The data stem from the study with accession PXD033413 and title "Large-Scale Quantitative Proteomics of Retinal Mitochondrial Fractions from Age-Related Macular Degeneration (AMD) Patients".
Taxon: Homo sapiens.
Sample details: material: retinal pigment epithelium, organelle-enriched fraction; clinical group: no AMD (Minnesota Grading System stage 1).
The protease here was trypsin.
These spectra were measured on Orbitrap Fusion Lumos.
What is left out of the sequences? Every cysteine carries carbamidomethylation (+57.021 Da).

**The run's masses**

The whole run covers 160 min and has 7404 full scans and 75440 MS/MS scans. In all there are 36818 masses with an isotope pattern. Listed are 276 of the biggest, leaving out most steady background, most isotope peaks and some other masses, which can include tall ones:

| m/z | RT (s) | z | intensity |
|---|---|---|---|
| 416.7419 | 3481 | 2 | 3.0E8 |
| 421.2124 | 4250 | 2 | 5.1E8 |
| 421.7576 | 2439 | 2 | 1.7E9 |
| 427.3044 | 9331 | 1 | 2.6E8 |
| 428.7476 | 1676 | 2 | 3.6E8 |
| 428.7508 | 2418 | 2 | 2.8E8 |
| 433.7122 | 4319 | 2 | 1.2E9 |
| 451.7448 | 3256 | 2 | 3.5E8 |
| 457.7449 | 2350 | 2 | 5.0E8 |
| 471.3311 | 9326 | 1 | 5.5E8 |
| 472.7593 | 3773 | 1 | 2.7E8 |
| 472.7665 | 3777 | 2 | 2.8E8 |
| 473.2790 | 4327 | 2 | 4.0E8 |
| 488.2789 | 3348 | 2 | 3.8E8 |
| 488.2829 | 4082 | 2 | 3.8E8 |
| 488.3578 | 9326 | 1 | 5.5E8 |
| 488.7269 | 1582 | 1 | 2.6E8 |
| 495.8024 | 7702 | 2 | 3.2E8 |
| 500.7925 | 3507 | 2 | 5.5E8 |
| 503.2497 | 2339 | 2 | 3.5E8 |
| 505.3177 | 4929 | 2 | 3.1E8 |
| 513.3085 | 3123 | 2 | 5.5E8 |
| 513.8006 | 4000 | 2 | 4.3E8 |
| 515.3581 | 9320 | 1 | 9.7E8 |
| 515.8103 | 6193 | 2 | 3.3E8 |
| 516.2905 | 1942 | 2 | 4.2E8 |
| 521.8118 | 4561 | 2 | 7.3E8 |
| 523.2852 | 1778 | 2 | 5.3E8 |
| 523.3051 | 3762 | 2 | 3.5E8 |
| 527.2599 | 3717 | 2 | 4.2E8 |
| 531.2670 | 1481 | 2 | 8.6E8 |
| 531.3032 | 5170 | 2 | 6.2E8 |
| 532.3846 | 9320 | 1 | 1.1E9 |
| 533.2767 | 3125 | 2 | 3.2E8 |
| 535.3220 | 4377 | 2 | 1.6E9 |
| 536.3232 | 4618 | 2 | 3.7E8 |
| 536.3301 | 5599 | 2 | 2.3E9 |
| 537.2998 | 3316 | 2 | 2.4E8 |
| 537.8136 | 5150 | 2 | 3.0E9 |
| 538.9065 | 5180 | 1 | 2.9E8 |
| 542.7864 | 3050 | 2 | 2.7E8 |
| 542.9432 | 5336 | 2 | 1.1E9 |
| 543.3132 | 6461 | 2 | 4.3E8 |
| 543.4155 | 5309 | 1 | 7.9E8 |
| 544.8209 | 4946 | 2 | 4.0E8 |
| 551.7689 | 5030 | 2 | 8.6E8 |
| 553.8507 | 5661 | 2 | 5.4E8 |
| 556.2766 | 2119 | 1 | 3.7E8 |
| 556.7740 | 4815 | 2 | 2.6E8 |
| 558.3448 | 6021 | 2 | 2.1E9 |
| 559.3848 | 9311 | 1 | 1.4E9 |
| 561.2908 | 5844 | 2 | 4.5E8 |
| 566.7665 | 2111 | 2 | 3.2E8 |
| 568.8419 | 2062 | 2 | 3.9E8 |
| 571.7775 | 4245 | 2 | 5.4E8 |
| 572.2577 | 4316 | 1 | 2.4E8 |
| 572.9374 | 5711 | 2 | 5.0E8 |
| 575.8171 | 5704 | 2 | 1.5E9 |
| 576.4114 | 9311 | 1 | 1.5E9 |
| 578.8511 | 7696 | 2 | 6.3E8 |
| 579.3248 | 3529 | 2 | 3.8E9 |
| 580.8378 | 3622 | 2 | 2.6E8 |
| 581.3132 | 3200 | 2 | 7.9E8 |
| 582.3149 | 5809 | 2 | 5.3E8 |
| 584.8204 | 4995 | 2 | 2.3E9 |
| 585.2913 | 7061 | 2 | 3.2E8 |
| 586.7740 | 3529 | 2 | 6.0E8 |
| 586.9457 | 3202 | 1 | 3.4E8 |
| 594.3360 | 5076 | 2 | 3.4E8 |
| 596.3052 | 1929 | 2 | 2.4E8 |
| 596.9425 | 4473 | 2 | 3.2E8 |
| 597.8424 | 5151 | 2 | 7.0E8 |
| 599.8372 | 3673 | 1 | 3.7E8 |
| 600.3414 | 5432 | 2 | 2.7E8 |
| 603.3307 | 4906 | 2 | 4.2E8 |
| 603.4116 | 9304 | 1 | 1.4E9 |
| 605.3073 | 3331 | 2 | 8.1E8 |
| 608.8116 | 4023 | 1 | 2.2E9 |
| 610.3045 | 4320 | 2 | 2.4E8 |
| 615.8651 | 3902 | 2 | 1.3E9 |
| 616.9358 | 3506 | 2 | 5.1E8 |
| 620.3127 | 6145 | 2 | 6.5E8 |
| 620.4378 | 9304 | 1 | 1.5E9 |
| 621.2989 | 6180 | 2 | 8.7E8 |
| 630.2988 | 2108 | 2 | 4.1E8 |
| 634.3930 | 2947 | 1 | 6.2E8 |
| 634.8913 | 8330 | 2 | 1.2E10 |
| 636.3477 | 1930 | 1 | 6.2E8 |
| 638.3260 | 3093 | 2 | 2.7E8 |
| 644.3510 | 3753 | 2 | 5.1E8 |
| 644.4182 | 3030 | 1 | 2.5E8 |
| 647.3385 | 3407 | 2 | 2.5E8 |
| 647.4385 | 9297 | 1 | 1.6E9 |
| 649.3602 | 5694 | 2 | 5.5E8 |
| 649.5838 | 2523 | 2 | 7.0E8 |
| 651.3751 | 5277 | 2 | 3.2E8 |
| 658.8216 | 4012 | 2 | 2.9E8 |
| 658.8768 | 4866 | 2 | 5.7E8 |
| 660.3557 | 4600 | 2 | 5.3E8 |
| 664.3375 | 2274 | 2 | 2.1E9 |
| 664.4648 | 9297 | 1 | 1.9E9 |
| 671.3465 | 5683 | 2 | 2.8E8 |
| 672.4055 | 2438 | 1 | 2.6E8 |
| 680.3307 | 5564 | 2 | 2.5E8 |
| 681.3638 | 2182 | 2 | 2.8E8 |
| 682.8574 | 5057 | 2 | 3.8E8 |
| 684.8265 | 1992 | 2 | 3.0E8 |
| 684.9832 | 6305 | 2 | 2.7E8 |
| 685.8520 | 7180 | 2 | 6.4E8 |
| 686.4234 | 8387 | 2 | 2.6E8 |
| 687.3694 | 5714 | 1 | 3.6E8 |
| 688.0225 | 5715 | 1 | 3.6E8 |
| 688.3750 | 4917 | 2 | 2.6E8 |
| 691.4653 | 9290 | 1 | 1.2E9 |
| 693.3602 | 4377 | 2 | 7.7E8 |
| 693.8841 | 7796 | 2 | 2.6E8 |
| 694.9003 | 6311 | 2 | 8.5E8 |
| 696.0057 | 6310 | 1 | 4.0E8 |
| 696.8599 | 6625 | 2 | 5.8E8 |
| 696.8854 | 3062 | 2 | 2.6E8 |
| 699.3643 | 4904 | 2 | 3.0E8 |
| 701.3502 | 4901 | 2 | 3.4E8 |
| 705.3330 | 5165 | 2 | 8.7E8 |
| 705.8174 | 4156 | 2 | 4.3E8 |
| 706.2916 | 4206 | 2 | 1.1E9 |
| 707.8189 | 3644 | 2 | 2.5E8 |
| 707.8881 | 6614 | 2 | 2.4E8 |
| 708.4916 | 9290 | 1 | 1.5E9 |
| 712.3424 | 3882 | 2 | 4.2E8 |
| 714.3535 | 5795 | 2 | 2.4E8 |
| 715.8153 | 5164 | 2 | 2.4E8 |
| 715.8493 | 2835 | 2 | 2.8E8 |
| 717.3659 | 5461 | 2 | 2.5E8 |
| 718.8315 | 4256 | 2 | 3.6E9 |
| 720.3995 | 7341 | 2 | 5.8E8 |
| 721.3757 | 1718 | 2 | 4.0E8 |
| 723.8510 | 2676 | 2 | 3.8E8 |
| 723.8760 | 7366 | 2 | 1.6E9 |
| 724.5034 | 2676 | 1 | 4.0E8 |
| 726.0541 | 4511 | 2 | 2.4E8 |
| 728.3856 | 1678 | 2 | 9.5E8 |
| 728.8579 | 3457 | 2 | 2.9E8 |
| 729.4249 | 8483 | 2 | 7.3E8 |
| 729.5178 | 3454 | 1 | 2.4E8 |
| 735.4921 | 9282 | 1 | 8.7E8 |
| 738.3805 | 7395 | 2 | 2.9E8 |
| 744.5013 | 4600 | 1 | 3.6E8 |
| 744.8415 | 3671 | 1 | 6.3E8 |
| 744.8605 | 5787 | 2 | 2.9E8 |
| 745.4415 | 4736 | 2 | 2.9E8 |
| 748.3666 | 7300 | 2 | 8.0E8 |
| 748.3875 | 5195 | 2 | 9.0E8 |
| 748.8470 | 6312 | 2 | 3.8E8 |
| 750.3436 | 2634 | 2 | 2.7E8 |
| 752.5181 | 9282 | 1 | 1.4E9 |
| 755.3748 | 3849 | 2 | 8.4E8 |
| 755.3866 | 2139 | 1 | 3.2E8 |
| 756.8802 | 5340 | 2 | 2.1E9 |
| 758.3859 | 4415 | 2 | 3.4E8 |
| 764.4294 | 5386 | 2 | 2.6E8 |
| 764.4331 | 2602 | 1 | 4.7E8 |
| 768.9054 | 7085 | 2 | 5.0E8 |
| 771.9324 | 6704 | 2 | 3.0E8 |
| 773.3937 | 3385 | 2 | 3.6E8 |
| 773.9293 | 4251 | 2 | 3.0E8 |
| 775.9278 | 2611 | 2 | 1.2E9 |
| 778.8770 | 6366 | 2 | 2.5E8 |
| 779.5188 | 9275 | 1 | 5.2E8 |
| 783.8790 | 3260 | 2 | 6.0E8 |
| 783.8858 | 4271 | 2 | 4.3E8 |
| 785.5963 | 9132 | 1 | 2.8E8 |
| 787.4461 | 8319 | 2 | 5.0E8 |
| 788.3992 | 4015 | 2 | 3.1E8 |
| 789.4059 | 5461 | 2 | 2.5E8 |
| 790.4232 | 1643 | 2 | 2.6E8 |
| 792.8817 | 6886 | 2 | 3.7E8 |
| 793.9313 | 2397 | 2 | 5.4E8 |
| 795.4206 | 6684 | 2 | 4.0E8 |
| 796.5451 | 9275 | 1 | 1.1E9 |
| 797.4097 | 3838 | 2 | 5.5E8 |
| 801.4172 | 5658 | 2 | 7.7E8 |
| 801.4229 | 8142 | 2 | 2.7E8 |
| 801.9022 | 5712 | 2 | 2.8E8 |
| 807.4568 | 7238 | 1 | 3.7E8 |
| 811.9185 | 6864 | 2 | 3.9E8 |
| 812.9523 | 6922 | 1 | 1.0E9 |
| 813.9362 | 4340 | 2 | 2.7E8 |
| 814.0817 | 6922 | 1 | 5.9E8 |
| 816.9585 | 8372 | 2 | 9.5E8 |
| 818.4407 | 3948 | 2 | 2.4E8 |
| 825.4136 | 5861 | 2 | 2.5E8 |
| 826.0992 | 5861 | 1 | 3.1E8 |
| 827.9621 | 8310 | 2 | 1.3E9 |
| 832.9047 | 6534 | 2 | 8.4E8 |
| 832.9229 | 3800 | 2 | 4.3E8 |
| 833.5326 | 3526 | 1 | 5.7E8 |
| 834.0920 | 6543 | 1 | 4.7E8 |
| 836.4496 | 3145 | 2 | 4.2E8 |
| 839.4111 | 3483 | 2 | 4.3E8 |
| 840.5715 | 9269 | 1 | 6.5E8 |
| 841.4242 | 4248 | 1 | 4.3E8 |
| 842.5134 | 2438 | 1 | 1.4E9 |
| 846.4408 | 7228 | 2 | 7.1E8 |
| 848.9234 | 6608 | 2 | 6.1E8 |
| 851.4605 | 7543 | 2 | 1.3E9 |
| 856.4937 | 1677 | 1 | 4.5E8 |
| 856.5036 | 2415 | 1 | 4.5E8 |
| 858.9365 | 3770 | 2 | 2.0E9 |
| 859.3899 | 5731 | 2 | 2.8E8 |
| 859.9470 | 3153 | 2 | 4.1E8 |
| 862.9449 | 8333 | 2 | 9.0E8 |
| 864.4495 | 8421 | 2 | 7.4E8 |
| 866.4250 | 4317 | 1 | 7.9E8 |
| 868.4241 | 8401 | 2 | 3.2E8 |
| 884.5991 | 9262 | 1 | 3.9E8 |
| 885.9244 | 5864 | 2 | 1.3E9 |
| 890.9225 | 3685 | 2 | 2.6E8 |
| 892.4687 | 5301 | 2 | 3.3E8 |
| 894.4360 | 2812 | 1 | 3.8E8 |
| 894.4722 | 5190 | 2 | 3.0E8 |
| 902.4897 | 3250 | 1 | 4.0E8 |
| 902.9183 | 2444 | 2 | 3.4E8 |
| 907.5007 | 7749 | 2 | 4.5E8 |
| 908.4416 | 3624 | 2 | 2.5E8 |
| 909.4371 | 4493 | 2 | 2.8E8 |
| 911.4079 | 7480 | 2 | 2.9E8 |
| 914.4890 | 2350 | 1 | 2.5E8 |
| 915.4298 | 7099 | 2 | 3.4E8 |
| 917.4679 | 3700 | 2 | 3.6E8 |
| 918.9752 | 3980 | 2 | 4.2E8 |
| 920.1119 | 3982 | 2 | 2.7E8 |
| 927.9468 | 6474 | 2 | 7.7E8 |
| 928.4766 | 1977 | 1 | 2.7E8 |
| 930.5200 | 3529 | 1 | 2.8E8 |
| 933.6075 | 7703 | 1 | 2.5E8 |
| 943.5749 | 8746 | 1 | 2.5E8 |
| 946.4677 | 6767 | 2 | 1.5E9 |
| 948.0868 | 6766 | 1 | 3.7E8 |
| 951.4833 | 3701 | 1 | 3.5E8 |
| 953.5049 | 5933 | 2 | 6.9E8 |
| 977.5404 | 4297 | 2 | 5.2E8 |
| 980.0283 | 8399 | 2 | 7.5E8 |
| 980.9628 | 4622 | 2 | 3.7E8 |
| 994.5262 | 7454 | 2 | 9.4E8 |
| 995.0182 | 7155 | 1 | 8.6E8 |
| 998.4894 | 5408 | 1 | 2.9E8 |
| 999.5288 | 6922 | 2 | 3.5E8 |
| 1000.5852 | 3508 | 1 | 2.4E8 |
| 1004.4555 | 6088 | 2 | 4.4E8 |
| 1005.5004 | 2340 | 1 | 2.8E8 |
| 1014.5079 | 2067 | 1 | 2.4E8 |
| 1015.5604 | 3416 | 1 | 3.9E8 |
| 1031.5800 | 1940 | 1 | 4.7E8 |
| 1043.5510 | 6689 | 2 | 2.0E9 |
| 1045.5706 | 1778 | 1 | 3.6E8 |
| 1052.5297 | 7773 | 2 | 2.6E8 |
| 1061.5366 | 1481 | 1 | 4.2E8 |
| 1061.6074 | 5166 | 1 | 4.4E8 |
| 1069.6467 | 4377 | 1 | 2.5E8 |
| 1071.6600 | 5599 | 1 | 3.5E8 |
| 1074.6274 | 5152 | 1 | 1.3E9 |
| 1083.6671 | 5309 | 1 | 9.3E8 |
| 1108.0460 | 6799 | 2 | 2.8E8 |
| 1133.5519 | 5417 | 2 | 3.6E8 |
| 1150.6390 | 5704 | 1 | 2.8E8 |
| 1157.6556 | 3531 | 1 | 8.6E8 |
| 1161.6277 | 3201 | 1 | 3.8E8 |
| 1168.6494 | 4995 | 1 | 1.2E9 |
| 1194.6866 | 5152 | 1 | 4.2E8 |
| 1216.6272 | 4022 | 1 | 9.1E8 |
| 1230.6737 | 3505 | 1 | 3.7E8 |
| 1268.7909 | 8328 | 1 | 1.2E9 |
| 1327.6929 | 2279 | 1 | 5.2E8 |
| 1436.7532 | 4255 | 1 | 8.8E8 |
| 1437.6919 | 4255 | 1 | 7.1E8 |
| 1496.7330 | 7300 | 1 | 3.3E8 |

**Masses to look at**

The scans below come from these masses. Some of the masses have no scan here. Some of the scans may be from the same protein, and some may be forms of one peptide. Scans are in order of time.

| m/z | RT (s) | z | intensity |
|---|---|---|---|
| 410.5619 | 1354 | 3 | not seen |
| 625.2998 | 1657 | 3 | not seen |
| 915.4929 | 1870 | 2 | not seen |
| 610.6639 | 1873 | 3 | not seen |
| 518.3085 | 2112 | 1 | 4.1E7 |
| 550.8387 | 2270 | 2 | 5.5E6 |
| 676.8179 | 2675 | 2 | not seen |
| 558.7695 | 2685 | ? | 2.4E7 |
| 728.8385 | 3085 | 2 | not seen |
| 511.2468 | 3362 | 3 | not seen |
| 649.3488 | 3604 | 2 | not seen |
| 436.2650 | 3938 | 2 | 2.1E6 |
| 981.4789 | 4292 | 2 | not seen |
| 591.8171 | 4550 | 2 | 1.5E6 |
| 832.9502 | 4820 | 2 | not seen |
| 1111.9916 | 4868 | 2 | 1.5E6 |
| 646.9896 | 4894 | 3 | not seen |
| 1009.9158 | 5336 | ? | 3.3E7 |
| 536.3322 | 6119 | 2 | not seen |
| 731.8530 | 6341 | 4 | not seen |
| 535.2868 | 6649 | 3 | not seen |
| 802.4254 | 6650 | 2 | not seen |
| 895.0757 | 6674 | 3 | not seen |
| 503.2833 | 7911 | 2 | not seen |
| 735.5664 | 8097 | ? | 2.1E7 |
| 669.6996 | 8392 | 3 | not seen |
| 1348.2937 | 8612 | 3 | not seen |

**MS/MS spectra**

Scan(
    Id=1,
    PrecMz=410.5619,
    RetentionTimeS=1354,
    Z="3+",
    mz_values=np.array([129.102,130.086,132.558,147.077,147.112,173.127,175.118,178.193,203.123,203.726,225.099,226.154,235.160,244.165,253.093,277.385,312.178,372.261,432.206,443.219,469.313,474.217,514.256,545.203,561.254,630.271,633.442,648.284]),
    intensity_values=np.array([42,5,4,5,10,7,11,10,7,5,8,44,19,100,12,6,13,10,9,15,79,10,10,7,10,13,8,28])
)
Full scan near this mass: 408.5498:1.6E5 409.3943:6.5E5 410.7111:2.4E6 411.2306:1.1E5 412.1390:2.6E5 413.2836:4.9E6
Top candidate: SSKEESLPKPK
Match confidence: 0.99
What each peak is: y1-18 129.102; y1-17 130.086; a2 147.077; y1 147.112; y2-18 226.154; y4^2 235.160; y2 244.165; y3 372.261; b4 432.206; y4 469.313; internal SKEE 474.217; b5 561.254; b6-18 630.271; b6 648.284

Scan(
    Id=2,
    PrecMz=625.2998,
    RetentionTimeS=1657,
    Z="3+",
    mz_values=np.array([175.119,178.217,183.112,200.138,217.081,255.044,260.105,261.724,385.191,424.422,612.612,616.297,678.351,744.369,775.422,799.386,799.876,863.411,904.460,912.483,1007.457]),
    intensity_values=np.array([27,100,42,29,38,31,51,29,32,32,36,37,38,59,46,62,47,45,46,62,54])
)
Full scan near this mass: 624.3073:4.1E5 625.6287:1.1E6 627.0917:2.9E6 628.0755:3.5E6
Top candidate: MQQMSEQVHTLREEK
Match confidence: 0.90
What each peak is: b2 260.105; y11^2 678.351; y6 775.422; y13-17^2 799.386; b13^2 799.876; y14-17^2 863.411; y7 912.483

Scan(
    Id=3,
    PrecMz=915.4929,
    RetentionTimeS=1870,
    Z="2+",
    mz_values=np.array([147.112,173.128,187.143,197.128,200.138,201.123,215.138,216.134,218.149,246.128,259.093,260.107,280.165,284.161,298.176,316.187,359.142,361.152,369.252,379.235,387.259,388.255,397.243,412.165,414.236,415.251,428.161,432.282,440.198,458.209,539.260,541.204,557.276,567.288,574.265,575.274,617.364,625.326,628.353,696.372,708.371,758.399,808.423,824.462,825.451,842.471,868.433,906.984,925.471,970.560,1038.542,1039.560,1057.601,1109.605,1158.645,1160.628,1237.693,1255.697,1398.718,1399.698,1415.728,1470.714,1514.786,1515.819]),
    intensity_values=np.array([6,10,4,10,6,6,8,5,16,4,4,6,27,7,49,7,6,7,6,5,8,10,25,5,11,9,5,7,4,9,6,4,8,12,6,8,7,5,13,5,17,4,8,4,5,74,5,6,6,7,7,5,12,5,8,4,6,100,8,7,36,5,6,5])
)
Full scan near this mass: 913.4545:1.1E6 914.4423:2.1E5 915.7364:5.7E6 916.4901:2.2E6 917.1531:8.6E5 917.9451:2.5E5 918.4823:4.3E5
Top candidate: LTTVCPTSKPQTQGLAK
Match confidence: 0.99
What each peak is: y1 147.112; a2 187.143; b2-18 197.128; y2-18 200.138; y2-17 201.123; b2 215.138; internal SK 216.134; y2 218.149; internal VC 260.107; b3-18 298.176; b3 316.187; internal TVC 361.152; a4 387.259; y4 388.255; b4-18 397.243; internal PTSK 414.236; b4 415.251; internal TVCP 458.209; b5-18 557.276; y6 617.364; internal PQTQGL 625.326; y12^2 628.353; y13^2 708.371; y15^2 808.423; y8-18 824.462; y8-17 825.451; y8 842.471; prec-17^2 906.984; y9 970.560; y10 1057.601; y11 1158.645; y12-18 1237.693; y12 1255.697; y13-17 1398.718; y13 1415.728; y14 1514.786

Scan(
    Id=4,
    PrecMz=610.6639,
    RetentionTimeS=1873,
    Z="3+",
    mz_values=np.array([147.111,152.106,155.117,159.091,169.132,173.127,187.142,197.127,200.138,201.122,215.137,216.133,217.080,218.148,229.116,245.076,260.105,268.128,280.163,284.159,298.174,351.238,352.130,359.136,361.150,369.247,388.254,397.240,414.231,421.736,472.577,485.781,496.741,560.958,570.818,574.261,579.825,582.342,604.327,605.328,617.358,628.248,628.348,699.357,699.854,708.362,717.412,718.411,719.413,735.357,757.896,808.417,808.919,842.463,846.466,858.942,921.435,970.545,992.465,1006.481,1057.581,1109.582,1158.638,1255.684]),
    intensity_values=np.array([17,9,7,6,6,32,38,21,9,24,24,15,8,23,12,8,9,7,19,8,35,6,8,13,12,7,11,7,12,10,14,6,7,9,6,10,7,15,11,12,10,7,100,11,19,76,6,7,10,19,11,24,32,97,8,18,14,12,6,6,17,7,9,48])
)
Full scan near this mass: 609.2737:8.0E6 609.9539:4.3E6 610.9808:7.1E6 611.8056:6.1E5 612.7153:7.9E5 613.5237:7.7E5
Same neutral mass as scan 3, in a different charge state and at about the same time. Shared peaks include that scan's y6, y8, y10, y11, y12, y12^2, y13^2 and y15^2.
Top candidate: LTTVCPTSKPQTQGLAK
Match confidence: 0.99
What each peak is: y1 147.111; a2 187.142; b2-18 197.127; y2-18 200.138; y2-17 201.122; b2 215.137; internal SK 216.133; y2 218.148; internal VC 260.105; b3-18 298.174; internal CPT 359.136; internal TVC 361.150; y4 388.254; b4-18 397.240; internal PTSK 414.231; y8^2 421.736; y9^2 485.781; y11-18^2 570.818; y11^2 579.825; y6 617.358; y12^2 628.348; y13-18^2 699.357; y13-17^2 699.854; y13^2 708.362; y14^2 757.896; y15^2 808.417; y15^2 M+1 808.919; y8 842.463; y16^2 858.942; y10 1057.581; y11 1158.638; y12 1255.684

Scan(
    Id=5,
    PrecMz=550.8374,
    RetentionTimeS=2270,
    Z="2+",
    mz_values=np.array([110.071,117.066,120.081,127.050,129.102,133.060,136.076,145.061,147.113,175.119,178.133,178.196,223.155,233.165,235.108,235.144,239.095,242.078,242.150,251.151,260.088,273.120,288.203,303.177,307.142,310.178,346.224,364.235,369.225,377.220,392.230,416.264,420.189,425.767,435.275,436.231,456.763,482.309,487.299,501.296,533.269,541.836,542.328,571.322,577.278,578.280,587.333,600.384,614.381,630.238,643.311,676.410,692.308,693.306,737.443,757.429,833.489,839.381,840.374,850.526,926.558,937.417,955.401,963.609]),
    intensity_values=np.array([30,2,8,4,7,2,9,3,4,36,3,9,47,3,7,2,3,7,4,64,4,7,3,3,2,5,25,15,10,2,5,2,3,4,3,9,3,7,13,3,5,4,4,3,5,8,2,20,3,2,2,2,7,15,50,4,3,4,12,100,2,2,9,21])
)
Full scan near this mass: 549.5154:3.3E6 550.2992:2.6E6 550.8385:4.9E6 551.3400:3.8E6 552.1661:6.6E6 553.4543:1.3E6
Top candidate: HLLHLAIQR
Match confidence: 0.99
What each peak is: immonium H 110.071; y1 175.119; a2 223.155; internal IQ 242.150; b2 251.151; y2 303.177; b3-18 346.224; b3 364.235; y6^2 369.225; y3 416.264; y7^2 425.767; internal LHLA 435.275; y8^2 482.309; y4 487.299; b4 501.296; prec-18^2 541.836; prec-17^2 542.328; y5 600.384; b5 614.381; y6 737.443; y7 850.526; b8 926.558; y8 963.609

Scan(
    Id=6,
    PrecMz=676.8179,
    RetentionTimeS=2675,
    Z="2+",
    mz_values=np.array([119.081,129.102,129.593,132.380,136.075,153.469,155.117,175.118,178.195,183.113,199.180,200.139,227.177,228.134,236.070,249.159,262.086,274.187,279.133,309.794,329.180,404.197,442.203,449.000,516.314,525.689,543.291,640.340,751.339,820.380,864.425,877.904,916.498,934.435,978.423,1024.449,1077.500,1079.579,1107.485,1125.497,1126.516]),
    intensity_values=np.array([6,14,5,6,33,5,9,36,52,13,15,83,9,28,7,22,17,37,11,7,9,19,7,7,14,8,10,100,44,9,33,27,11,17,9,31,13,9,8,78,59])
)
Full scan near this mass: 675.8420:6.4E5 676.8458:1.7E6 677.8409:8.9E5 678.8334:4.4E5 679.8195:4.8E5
Top candidate: NITCITCTDVR
Match confidence: 0.99
What each peak is: y1 175.118; a2 200.139; b2 228.134; internal TC 262.086; y2 274.187; b3 329.180; y6 751.339; y7 864.425; y8 1024.449; y9-18 1107.485; y9 1125.497

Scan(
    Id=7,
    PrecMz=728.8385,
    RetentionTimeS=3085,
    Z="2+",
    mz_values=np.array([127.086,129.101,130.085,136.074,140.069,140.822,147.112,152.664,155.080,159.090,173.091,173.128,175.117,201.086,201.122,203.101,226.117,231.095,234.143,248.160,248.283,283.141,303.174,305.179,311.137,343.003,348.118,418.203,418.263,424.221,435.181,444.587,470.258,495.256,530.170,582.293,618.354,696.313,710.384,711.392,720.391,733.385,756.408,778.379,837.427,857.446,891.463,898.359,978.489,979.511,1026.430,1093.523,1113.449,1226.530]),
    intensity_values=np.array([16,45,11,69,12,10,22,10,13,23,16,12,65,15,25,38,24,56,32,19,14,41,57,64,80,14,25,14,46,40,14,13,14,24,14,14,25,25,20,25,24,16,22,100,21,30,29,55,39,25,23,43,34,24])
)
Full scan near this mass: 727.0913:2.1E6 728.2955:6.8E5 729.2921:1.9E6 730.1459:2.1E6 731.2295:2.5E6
Top candidate: EAYDSLCTSGVVR
Match confidence: 0.99
What each peak is: immonium Y 136.074; a2 173.091; y1 175.117; b2 201.086; y6 618.354; y7 778.379; y8 891.463; y9 978.489; y10 1093.523

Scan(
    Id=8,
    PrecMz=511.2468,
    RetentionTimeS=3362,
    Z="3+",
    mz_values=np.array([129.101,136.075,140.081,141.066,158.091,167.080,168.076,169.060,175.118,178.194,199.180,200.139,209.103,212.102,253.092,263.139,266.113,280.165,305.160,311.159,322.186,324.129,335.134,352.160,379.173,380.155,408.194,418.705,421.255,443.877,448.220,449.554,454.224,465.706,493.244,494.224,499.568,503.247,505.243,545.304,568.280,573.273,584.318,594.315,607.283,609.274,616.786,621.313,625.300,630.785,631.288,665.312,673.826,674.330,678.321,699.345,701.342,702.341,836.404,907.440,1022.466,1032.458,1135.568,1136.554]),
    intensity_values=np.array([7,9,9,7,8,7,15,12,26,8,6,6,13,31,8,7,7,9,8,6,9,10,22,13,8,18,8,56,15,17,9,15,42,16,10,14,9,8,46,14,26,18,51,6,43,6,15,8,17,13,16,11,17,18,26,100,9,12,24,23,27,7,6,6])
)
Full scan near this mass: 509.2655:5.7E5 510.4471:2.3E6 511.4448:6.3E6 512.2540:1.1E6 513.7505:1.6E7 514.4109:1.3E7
Top candidate: QGPNIDAHDYVFR
Match confidence: 0.99
What each peak is: immonium Y 136.075; a2 158.091; b2-18 168.076; b2-17 169.060; y1 175.118; internal AH 209.103; internal PN 212.102; internal HD 253.092; internal YV 263.139; b3-17 266.113; y2-17 305.160; y2 322.186; internal DAH 324.129; b4-18 379.173; b4-17 380.155; b8-18^2 408.194; y6^2 418.705; y3 421.255; y11^3 449.554; y7^2 454.224; b9-18^2 465.706; b5-17 493.244; prec-18^3 505.243; y9^2 568.280; y4 584.318; b6-18 607.283; y10-17^2 616.786; y11-17^2 665.312; y11^2 673.826; y11^2 M+1 674.330; b7-18 678.321; y5 699.345; y12^2 702.341; y6 836.404; y7 907.440; y8 1022.466

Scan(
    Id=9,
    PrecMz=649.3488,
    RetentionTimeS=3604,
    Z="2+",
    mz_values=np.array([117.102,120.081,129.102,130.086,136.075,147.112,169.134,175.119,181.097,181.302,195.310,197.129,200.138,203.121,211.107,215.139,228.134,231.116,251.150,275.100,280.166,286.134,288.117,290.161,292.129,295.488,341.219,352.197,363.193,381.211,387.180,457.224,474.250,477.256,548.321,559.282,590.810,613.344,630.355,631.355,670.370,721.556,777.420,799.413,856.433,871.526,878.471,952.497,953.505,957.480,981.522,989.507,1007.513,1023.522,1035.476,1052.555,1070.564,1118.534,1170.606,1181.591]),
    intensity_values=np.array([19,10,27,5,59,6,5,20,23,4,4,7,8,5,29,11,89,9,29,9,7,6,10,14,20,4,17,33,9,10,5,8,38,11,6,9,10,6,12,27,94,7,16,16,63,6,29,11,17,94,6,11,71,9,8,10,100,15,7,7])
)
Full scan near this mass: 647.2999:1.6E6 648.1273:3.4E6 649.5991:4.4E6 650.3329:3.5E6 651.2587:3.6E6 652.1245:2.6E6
Top candidate: VQLTGEPVPMAR
Match confidence: 0.99
What each peak is: internal PV-28 169.134; y1 175.119; internal PV 197.129; a2 200.138; b2-17 211.107; internal LT 215.139; b2 228.134; internal TGE 288.117; b3 341.219; y4-17 457.224; y4 474.250; y11-18^2 590.810; y6 670.370; y7 799.413; y8 856.433; y9 957.480; y10 1070.564; y11-17 1181.591
Likely also present: YQETFNVIER, charge 2, m/z 649.82; its peaks: b2 292.129; y5 630.355; y6 777.420; y7 878.471; y8 1007.513

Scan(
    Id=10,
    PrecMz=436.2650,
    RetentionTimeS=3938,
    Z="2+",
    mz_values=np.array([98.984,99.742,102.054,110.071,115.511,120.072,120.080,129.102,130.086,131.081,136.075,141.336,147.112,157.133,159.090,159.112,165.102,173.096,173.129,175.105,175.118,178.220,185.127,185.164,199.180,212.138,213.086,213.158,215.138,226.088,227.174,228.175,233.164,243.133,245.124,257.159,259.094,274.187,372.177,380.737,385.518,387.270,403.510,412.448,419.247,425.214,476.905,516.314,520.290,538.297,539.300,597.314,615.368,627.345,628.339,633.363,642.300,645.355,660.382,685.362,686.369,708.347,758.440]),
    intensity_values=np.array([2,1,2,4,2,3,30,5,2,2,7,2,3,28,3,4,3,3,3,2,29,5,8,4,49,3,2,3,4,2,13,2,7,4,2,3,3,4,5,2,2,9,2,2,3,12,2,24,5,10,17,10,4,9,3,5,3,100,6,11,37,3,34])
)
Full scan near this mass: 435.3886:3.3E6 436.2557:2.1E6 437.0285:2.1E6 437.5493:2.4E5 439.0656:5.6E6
Top candidate: LLEELVR
Match confidence: 0.99
What each peak is: immonium E 102.054; y1 175.118; internal LV-28 185.164; a2 199.180; internal LV 213.158; internal LE-28 215.138; b2 227.174; internal LE 243.133; y2-17 257.159; internal EE 259.094; y2 274.187; internal LEE 372.177; y3 387.270; y4 516.314; y5-18 627.345; y5 645.355; y6 758.440

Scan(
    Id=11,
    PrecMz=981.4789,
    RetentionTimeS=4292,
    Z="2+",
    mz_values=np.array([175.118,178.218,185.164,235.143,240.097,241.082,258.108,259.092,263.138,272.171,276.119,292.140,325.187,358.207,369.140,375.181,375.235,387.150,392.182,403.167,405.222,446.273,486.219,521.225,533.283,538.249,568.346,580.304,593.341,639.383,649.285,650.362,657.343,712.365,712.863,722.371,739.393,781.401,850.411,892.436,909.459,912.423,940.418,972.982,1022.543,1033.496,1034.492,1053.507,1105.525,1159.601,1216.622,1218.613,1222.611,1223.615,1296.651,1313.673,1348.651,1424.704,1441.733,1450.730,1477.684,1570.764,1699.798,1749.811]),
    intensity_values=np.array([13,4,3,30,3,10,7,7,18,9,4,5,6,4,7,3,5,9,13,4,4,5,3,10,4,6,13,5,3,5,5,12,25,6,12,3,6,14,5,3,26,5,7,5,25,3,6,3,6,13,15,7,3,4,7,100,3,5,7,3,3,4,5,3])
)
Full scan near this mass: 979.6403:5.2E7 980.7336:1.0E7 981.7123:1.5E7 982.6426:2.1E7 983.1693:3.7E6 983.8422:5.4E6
Top candidate: YVEEQPGHLQMGFASIR
Match confidence: 0.99
What each peak is: y1 175.118; a2 235.143; internal EQ-18 240.097; internal EE-18 241.082; internal EQ 258.108; internal EE 259.092; b2 263.138; internal PGH 292.140; y3-17 358.207; internal EEQ-18 369.140; y3 375.235; internal EEQ 387.150; b3 392.182; internal PGHL 405.222; y4 446.273; internal VEEQ 486.219; b4 521.225; internal PGHLQ 533.283; y10^2 580.304; y5 593.341; b5 649.285; y6 650.362; y12^2 657.343; y13-18^2 712.365; y13-17^2 712.863; y7 781.401; y15^2 850.411; y8-17 892.436; y8 909.459; a8 912.423; b8 940.418; y9 1022.543; b9 1053.507; y10 1159.601; y11 1216.622; y12-17 1296.651; y12 1313.673; y13-17 1424.704; y13 1441.733; y14 1570.764; y15 1699.798

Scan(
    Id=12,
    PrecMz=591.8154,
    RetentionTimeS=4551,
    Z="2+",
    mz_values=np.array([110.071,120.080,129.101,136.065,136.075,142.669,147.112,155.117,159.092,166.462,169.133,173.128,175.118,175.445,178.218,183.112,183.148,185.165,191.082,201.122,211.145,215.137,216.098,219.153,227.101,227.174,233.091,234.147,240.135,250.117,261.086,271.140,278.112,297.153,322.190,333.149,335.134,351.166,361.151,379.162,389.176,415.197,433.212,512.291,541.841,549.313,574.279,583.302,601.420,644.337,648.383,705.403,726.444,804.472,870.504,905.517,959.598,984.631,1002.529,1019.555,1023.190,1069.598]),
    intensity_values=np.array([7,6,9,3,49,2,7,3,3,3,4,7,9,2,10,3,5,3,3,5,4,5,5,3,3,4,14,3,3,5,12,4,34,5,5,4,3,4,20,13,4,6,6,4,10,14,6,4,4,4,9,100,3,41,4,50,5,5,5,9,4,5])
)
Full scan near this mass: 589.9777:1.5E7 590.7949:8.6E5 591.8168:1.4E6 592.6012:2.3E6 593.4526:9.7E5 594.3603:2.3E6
Top candidate: YNTVGVNIFR
Match confidence: 0.99
What each peak is: immonium F 120.080; immonium Y 136.075; internal TV-28 173.128; y1 175.118; internal TV-18 183.112; internal TV 201.122; internal NT 216.098; a2 250.117; b2-17 261.086; internal GVN 271.140; b2 278.112; y2 322.190; a3 351.166; b3-18 361.151; b3 379.162; y4 549.313; prec-17^2 583.302; y5 648.383; y6 705.403; y7 804.472; y8 905.517; y9-17 1002.529; y9 1019.555

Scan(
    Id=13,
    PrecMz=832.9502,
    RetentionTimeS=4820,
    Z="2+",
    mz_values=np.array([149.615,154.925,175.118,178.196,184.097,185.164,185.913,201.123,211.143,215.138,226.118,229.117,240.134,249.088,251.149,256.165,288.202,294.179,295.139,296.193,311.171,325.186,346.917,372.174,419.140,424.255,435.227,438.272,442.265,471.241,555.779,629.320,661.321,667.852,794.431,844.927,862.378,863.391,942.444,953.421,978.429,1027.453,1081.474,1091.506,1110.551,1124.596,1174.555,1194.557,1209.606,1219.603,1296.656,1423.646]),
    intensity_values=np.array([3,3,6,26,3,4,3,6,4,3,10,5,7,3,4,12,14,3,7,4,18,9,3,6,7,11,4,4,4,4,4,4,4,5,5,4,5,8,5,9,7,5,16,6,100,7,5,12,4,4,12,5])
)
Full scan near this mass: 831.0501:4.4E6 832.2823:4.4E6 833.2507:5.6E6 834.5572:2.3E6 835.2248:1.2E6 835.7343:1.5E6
Top candidate: AAILSVPAAQNPEDLR
Match confidence: 0.90
What each peak is: y1 175.118; internal PAA 240.134; b3 256.165; y2 288.202; b5-18 438.272; y10^2 555.779; y5 629.320; y10 1110.551; y11 1209.606; y12 1296.656

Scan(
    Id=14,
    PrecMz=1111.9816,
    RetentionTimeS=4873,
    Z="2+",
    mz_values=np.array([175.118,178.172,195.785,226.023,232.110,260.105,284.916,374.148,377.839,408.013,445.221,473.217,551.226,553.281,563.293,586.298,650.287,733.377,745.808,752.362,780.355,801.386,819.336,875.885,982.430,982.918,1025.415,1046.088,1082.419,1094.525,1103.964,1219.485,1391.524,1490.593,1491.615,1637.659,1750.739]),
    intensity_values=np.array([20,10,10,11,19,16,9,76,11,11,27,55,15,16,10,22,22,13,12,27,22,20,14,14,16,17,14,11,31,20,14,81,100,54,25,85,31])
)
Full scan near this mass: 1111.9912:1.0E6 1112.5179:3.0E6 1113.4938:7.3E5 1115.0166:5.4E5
Top candidate: CVNVIFVGDHGMEDVTCDR
Match confidence: 0.99
What each peak is: y1 175.118; a2 232.110; b2 260.105; b3 374.148; a4 445.221; b4 473.217; y4 551.226; b5 586.298; y5 650.287; b6 733.377; y13^2 745.808; y14^2 819.336; y15^2 875.885; y17^2 982.430; y8 1025.415; y9 1082.419; y10 1219.485; y12 1391.524; y13 1490.593; y14 1637.659; y15 1750.739

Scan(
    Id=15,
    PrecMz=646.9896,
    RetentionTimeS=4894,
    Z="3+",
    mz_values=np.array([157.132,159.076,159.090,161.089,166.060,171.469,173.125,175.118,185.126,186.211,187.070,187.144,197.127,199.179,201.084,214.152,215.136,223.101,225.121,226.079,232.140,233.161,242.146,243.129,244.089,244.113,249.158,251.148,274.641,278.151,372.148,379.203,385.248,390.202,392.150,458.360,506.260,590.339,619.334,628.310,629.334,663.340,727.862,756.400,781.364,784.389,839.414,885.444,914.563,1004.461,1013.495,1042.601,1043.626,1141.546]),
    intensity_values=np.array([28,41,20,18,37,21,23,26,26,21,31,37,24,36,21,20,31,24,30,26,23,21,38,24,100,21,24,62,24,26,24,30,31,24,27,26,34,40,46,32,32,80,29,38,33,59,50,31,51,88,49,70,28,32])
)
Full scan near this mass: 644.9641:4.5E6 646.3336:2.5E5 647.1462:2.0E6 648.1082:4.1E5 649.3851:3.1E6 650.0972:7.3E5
Top candidate: DQQLEALQQEHLDLMK
Match confidence: 0.99
What each peak is: b2-18 226.079; b2 244.089; y2 278.151; b3 372.148; y4 506.260; y11^2 663.340; y12^2 727.862; y6 756.400; b7-17 781.364; y7 885.444; y8 1013.495; y9 1141.546

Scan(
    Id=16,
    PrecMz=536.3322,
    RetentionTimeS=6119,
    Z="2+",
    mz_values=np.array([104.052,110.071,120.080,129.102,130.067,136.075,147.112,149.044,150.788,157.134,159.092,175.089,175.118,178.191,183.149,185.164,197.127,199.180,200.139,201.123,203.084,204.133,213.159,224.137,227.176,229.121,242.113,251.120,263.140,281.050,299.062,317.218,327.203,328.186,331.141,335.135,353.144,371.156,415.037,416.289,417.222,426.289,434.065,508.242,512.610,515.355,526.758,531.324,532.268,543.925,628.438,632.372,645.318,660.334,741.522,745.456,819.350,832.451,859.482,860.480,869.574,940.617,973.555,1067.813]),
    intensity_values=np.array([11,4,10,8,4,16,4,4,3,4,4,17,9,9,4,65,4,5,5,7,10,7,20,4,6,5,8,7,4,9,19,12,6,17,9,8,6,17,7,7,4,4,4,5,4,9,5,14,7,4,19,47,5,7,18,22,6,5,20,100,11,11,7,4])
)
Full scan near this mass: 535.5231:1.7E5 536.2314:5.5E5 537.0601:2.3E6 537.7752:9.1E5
Top candidate: MAQLLVVLGK
Match confidence: 0.99
What each peak is: immonium M 104.052; y1-18 129.102; y1 147.112; a2 175.089; b2 203.084; y2 204.133; y3 317.218; b3 331.141; y4 416.289; y5 515.355; y6 628.438; y7 741.522; y8 869.574; y9 940.617

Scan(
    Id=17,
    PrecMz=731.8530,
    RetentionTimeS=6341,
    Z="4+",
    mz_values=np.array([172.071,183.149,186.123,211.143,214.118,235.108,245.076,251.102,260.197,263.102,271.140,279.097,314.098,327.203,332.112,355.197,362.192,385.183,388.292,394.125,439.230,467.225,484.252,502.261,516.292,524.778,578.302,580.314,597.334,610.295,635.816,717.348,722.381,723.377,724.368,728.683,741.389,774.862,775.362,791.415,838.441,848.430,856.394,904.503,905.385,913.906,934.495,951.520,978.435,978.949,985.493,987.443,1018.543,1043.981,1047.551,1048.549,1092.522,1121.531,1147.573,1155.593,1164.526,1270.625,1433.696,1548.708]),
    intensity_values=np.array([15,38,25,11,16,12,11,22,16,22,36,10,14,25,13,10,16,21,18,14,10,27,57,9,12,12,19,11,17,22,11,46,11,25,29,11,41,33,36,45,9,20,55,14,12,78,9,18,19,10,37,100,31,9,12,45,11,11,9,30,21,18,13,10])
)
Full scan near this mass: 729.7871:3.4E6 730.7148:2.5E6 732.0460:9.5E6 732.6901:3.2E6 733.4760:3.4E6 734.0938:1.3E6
Top candidate: NGVNVISGPIFDYDYDGLHDTEDKIK
Match confidence: 0.99
What each peak is: b2 172.071; internal PI-28 183.149; internal VN-28 186.123; internal PI 211.143; internal VN 214.118; internal FD-28 235.108; internal ED 245.076; internal DY-28 251.102; y2 260.197; internal FD 263.102; b3 271.140; internal DY 279.097; internal NVI 327.203; internal ISGP 355.197; b4 385.183; y3 388.292; internal DYD 394.125; b5-17 467.225; b5 484.252; y10^2 578.302; b6-17 580.314; b6 597.334; y11^2 635.816; y12^2 717.348; b8-18 723.377; b8-17 724.368; b8 741.389; y13^2 774.862; y13^2 M+1 775.362; b9 838.441; y7 848.430; y14^2 856.394; y15-17^2 905.385; y15^2 913.906; b10-17 934.495; b10 951.520; y16-18^2 978.435; y8 985.493; y16^2 987.443; y17^2 1043.981; y10 1155.593; y20^2 1164.526; y11 1270.625; y12 1433.696; y13 1548.708

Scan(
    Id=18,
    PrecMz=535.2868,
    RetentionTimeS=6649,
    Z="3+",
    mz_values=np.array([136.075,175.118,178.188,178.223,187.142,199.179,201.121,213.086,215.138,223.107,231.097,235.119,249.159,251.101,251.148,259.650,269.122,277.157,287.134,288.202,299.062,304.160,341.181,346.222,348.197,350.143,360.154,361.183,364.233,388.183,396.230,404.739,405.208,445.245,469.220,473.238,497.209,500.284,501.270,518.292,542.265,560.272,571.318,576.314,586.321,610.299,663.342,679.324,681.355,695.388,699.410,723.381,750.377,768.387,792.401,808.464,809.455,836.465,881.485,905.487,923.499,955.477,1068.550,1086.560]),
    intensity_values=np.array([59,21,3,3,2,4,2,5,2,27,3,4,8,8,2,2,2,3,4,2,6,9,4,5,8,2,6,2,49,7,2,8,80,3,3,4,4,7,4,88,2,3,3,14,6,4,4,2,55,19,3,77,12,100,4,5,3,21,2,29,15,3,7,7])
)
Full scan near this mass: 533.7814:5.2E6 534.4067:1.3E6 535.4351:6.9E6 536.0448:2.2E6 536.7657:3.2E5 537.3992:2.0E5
Top candidate: LLHPDFISYLTER
Match confidence: 0.99
What each peak is: immonium Y 136.075; y1 175.118; internal LT-28 187.142; a2 199.179; internal IS 201.121; internal PD 213.086; internal LT 215.138; internal SY-28 223.107; internal TE 231.097; internal HP 235.119; internal SY 251.101; internal LH 251.148; y4^2 259.650; y2-17 287.134; y2 304.160; y5^2 341.181; b3-18 346.222; internal HPD 350.143; internal PDF 360.154; b3 364.233; y3-17 388.183; y3 405.208; internal PDFI 473.238; y4-18 500.284; y4-17 501.270; y4 518.292; internal PDFIS 560.272; b5 576.314; y5-18 663.342; y5 681.355; a6 695.388; b6 723.381; y6-18 750.377; y6 768.387; b7 836.465; b8-18 905.487; b8 923.499; b9-18 1068.550; b9 1086.560

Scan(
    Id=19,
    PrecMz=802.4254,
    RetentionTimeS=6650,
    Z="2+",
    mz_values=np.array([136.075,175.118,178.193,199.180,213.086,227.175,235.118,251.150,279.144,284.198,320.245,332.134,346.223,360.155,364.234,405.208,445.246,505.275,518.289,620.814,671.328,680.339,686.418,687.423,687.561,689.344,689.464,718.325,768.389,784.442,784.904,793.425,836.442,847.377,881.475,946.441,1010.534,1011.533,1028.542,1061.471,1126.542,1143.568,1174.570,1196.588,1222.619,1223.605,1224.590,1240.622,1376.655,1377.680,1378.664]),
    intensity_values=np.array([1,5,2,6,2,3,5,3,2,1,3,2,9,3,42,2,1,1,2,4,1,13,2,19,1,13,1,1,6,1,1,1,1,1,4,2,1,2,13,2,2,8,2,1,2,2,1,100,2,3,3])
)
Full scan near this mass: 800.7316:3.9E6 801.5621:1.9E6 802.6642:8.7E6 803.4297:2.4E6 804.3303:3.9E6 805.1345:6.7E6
Same neutral mass as scan 18, in a different charge state and at about the same time. Shared peaks include that scan's b3, y1, y3, y4 and y6.
Top candidate: LLHPDFISYLTER
Match confidence: 0.99
What each peak is: immonium Y 136.075; y1 175.118; a2 199.180; internal PD 213.086; b2 227.175; internal HP 235.118; internal LH 251.150; b3-18 346.223; internal PDF 360.155; b3 364.234; y3 405.208; y4 518.289; y10^2 620.814; y11-18^2 680.339; y11^2 689.344; y6 768.389; prec-18^2 793.425; y7 881.475; y8-18 1010.534; y8 1028.542; y9-17 1126.542; y9 1143.568; y10-18 1222.619; y10-17 1223.605; y10 1240.622; y11 1377.680

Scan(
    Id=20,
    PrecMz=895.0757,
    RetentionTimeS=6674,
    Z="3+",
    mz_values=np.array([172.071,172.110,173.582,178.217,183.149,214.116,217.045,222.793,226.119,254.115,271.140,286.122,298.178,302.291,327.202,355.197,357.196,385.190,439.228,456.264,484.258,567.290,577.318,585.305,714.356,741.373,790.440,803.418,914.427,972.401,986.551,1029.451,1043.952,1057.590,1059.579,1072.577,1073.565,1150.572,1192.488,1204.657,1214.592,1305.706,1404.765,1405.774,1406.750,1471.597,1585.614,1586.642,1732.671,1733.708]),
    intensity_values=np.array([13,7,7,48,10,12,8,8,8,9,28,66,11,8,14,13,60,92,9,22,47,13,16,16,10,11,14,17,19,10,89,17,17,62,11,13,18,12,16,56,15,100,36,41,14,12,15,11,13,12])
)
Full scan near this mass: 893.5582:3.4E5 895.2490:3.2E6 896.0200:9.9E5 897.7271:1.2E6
Relative to scan 17, this peptide measures about 241.18 Da lighter. Shared peaks include scan 17's b2, b3, b4 and b5. Shifted by that mass, divided by the ion's charge: scan 17's y10 to 914.427 (y8 here), y11 to 1029.451 (y9 here), y20^2 to 1043.952 (y18^2 here).
Top candidate: NGVNVISGPIFDYDYDGLHDTEDK
Match confidence: 0.90
What each peak is: b2 172.071; b3-17 254.115; b3 271.140; internal NVI 327.202; internal ISGP 355.197; b4 385.190; b5 484.258; y8 914.427; y9 1029.451; y18^2 1043.952; y10 1192.488; y13 1585.614; y14 1732.671

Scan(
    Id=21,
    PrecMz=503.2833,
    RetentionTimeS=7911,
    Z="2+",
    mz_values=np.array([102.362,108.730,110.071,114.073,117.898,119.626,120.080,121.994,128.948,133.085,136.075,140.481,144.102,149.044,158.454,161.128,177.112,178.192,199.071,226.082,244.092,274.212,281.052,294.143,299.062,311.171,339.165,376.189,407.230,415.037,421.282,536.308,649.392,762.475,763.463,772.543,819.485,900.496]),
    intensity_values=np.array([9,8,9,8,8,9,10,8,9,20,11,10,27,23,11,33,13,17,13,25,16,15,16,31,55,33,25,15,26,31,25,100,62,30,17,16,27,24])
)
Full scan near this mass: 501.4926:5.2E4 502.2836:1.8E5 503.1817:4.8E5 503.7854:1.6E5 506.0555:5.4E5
Top candidate: no peptide assigned

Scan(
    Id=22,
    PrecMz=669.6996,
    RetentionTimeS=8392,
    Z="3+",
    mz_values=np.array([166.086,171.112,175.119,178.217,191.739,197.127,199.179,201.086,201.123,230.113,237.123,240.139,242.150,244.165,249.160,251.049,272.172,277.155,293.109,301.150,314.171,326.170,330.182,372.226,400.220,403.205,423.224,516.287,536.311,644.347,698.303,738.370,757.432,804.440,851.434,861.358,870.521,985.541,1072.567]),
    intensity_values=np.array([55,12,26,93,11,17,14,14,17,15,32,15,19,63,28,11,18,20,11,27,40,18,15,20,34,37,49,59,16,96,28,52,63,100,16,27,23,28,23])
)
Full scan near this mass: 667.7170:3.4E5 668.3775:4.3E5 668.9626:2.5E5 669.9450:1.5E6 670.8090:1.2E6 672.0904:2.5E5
Top candidate: VASAAPPLDLSDLLQLNNR
Match confidence: 0.99
What each peak is: b2 171.112; y1 175.119; internal LS 201.123; internal ASA 230.113; internal LQ 242.150; internal ASAA 301.150; internal PLD 326.170; a5 372.226; b5 400.220; y3 403.205; internal PPLD 423.224; y4 516.287; internal PPLDL 536.311; y5 644.347; y6 757.432; y14^2 804.440; y7 870.521; y8 985.541; y9 1072.567

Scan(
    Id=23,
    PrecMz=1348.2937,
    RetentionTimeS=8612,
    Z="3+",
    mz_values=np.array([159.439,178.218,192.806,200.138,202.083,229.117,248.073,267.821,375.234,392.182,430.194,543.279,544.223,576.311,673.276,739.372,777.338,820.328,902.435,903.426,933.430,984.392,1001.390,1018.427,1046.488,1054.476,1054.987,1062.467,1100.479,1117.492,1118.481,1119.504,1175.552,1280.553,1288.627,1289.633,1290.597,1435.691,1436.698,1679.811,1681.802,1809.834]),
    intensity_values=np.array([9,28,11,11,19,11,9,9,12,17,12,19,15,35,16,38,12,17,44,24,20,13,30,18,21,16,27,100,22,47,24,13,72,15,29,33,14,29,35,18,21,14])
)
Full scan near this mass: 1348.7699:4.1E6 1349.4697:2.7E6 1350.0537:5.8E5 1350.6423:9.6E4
Top candidate: VSCSDNLNQVYIDISNIPTTEDEFLLCYYSNSLR
Match confidence: 0.90
What each peak is: internal SN 202.083; internal ID 229.117; y3 375.234; internal YID 392.182; internal SDNL 430.194; internal PTTED 544.223; y5 576.311; y6 739.372; y7 902.435; b9-17 1001.390; b9 1018.427; y17^2 1054.476; y17^2 M+1 1054.987; y8 1062.467; b10-17 1100.479; b10 1117.492; y9 1175.552; b11 1280.553; y10 1288.627; y10 M+1 1289.633; y11 1435.691; y11 M+1 1436.698; y28-18^2 1681.802

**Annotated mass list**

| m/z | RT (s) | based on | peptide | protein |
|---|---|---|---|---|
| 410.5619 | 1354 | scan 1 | SSKEESLPKPK | APOOL |
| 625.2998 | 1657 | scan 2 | MQQMSEQVHTLREEK | GOLGA2 |
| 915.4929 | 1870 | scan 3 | LTTVCPTSKPQTQGLAK | SRC |
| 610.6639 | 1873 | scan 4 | LTTVCPTSKPQTQGLAK | SRC |
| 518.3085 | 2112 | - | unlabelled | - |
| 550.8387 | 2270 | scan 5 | HLLHLAIQR | ST6GALNAC2 |
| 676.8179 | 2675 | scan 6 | NITCITCTDVR | PRKN |
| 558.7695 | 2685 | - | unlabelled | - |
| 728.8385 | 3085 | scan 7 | EAYDSLCTSGVVR | NPRL3 |
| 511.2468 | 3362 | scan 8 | QGPNIDAHDYVFR | ST6GALNAC2 |
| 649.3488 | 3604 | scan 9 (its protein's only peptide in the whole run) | VQLTGEPVPMAR | PVR (rests on one peptide) |
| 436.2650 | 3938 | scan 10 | LLEELVR | MAP3K5 |
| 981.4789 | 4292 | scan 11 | YVEEQPGHLQMGFASIR | APOOL |
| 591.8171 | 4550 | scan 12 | YNTVGVNIFR | UGGT2 |
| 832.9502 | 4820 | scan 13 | AAILSVPAAQNPEDLR | NPRL3 |
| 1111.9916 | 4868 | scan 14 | CVNVIFVGDHGMEDVTCDR | ENPP2 |
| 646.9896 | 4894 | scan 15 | DQQLEALQQEHLDLMK | GOLGA3 |
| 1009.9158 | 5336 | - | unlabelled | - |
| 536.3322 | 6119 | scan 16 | MAQLLVVLGK | UGGT2 |
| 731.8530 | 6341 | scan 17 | NGVNVISGPIFDYDYDGLHDTEDKIK | ENPP2 |
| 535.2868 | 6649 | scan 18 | LLHPDFISYLTER | ST6GALNAC2 |
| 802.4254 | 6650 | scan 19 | LLHPDFISYLTER | ST6GALNAC2 |
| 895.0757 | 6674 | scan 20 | NGVNVISGPIFDYDYDGLHDTEDK | ENPP2 |
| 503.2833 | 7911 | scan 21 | unlabelled | - |
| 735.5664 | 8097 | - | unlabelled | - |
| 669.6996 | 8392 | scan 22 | VASAAPPLDLSDLLQLNNR | INPP5K |
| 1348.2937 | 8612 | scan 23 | VSCSDNLNQVYIDISNIPTTEDEFLLCYYSNSLR | INPP5K |

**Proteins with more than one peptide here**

- Scans 1 and 11: 2 peptides of MICOS complex subunit MIC27 (APOOL, Q6UXV4). These scans cover residues 53-69 and 186-196 of its 268 residues.
- Scans 5, 8, 18 and 19: 3 peptides of Alpha-N-acetylgalactosaminide alpha-2,6-sialyltransferase 2 (ST6GALNAC2, Q9UJ37). These scans cover residues 68-76, 165-177 and 274-286 of its 374 residues.
- Scans 7 and 13: 2 peptides of GATOR1 complex protein NPRL3 (NPRL3, Q12980). These scans cover residues 206-218 and 496-511 of its 569 residues.
- Scans 12 and 16: 2 peptides of UDP-glucose:glycoprotein glucosyltransferase 2 (UGGT2, Q9NYU1). These scans cover residues 845-854 and 981-990 of its 1516 residues.
- Scans 14, 17 and 20: 3 peptides of Autotaxin (ENPP2, Q13822). These scans cover residues 351-369 and 729-754 of its 863 residues.
- Scans 22 and 23: 2 peptides of Inositol polyphosphate 5-phosphatase K (INPP5K, Q9BT40). These scans cover residues 23-41 and 387-420 of its 448 residues.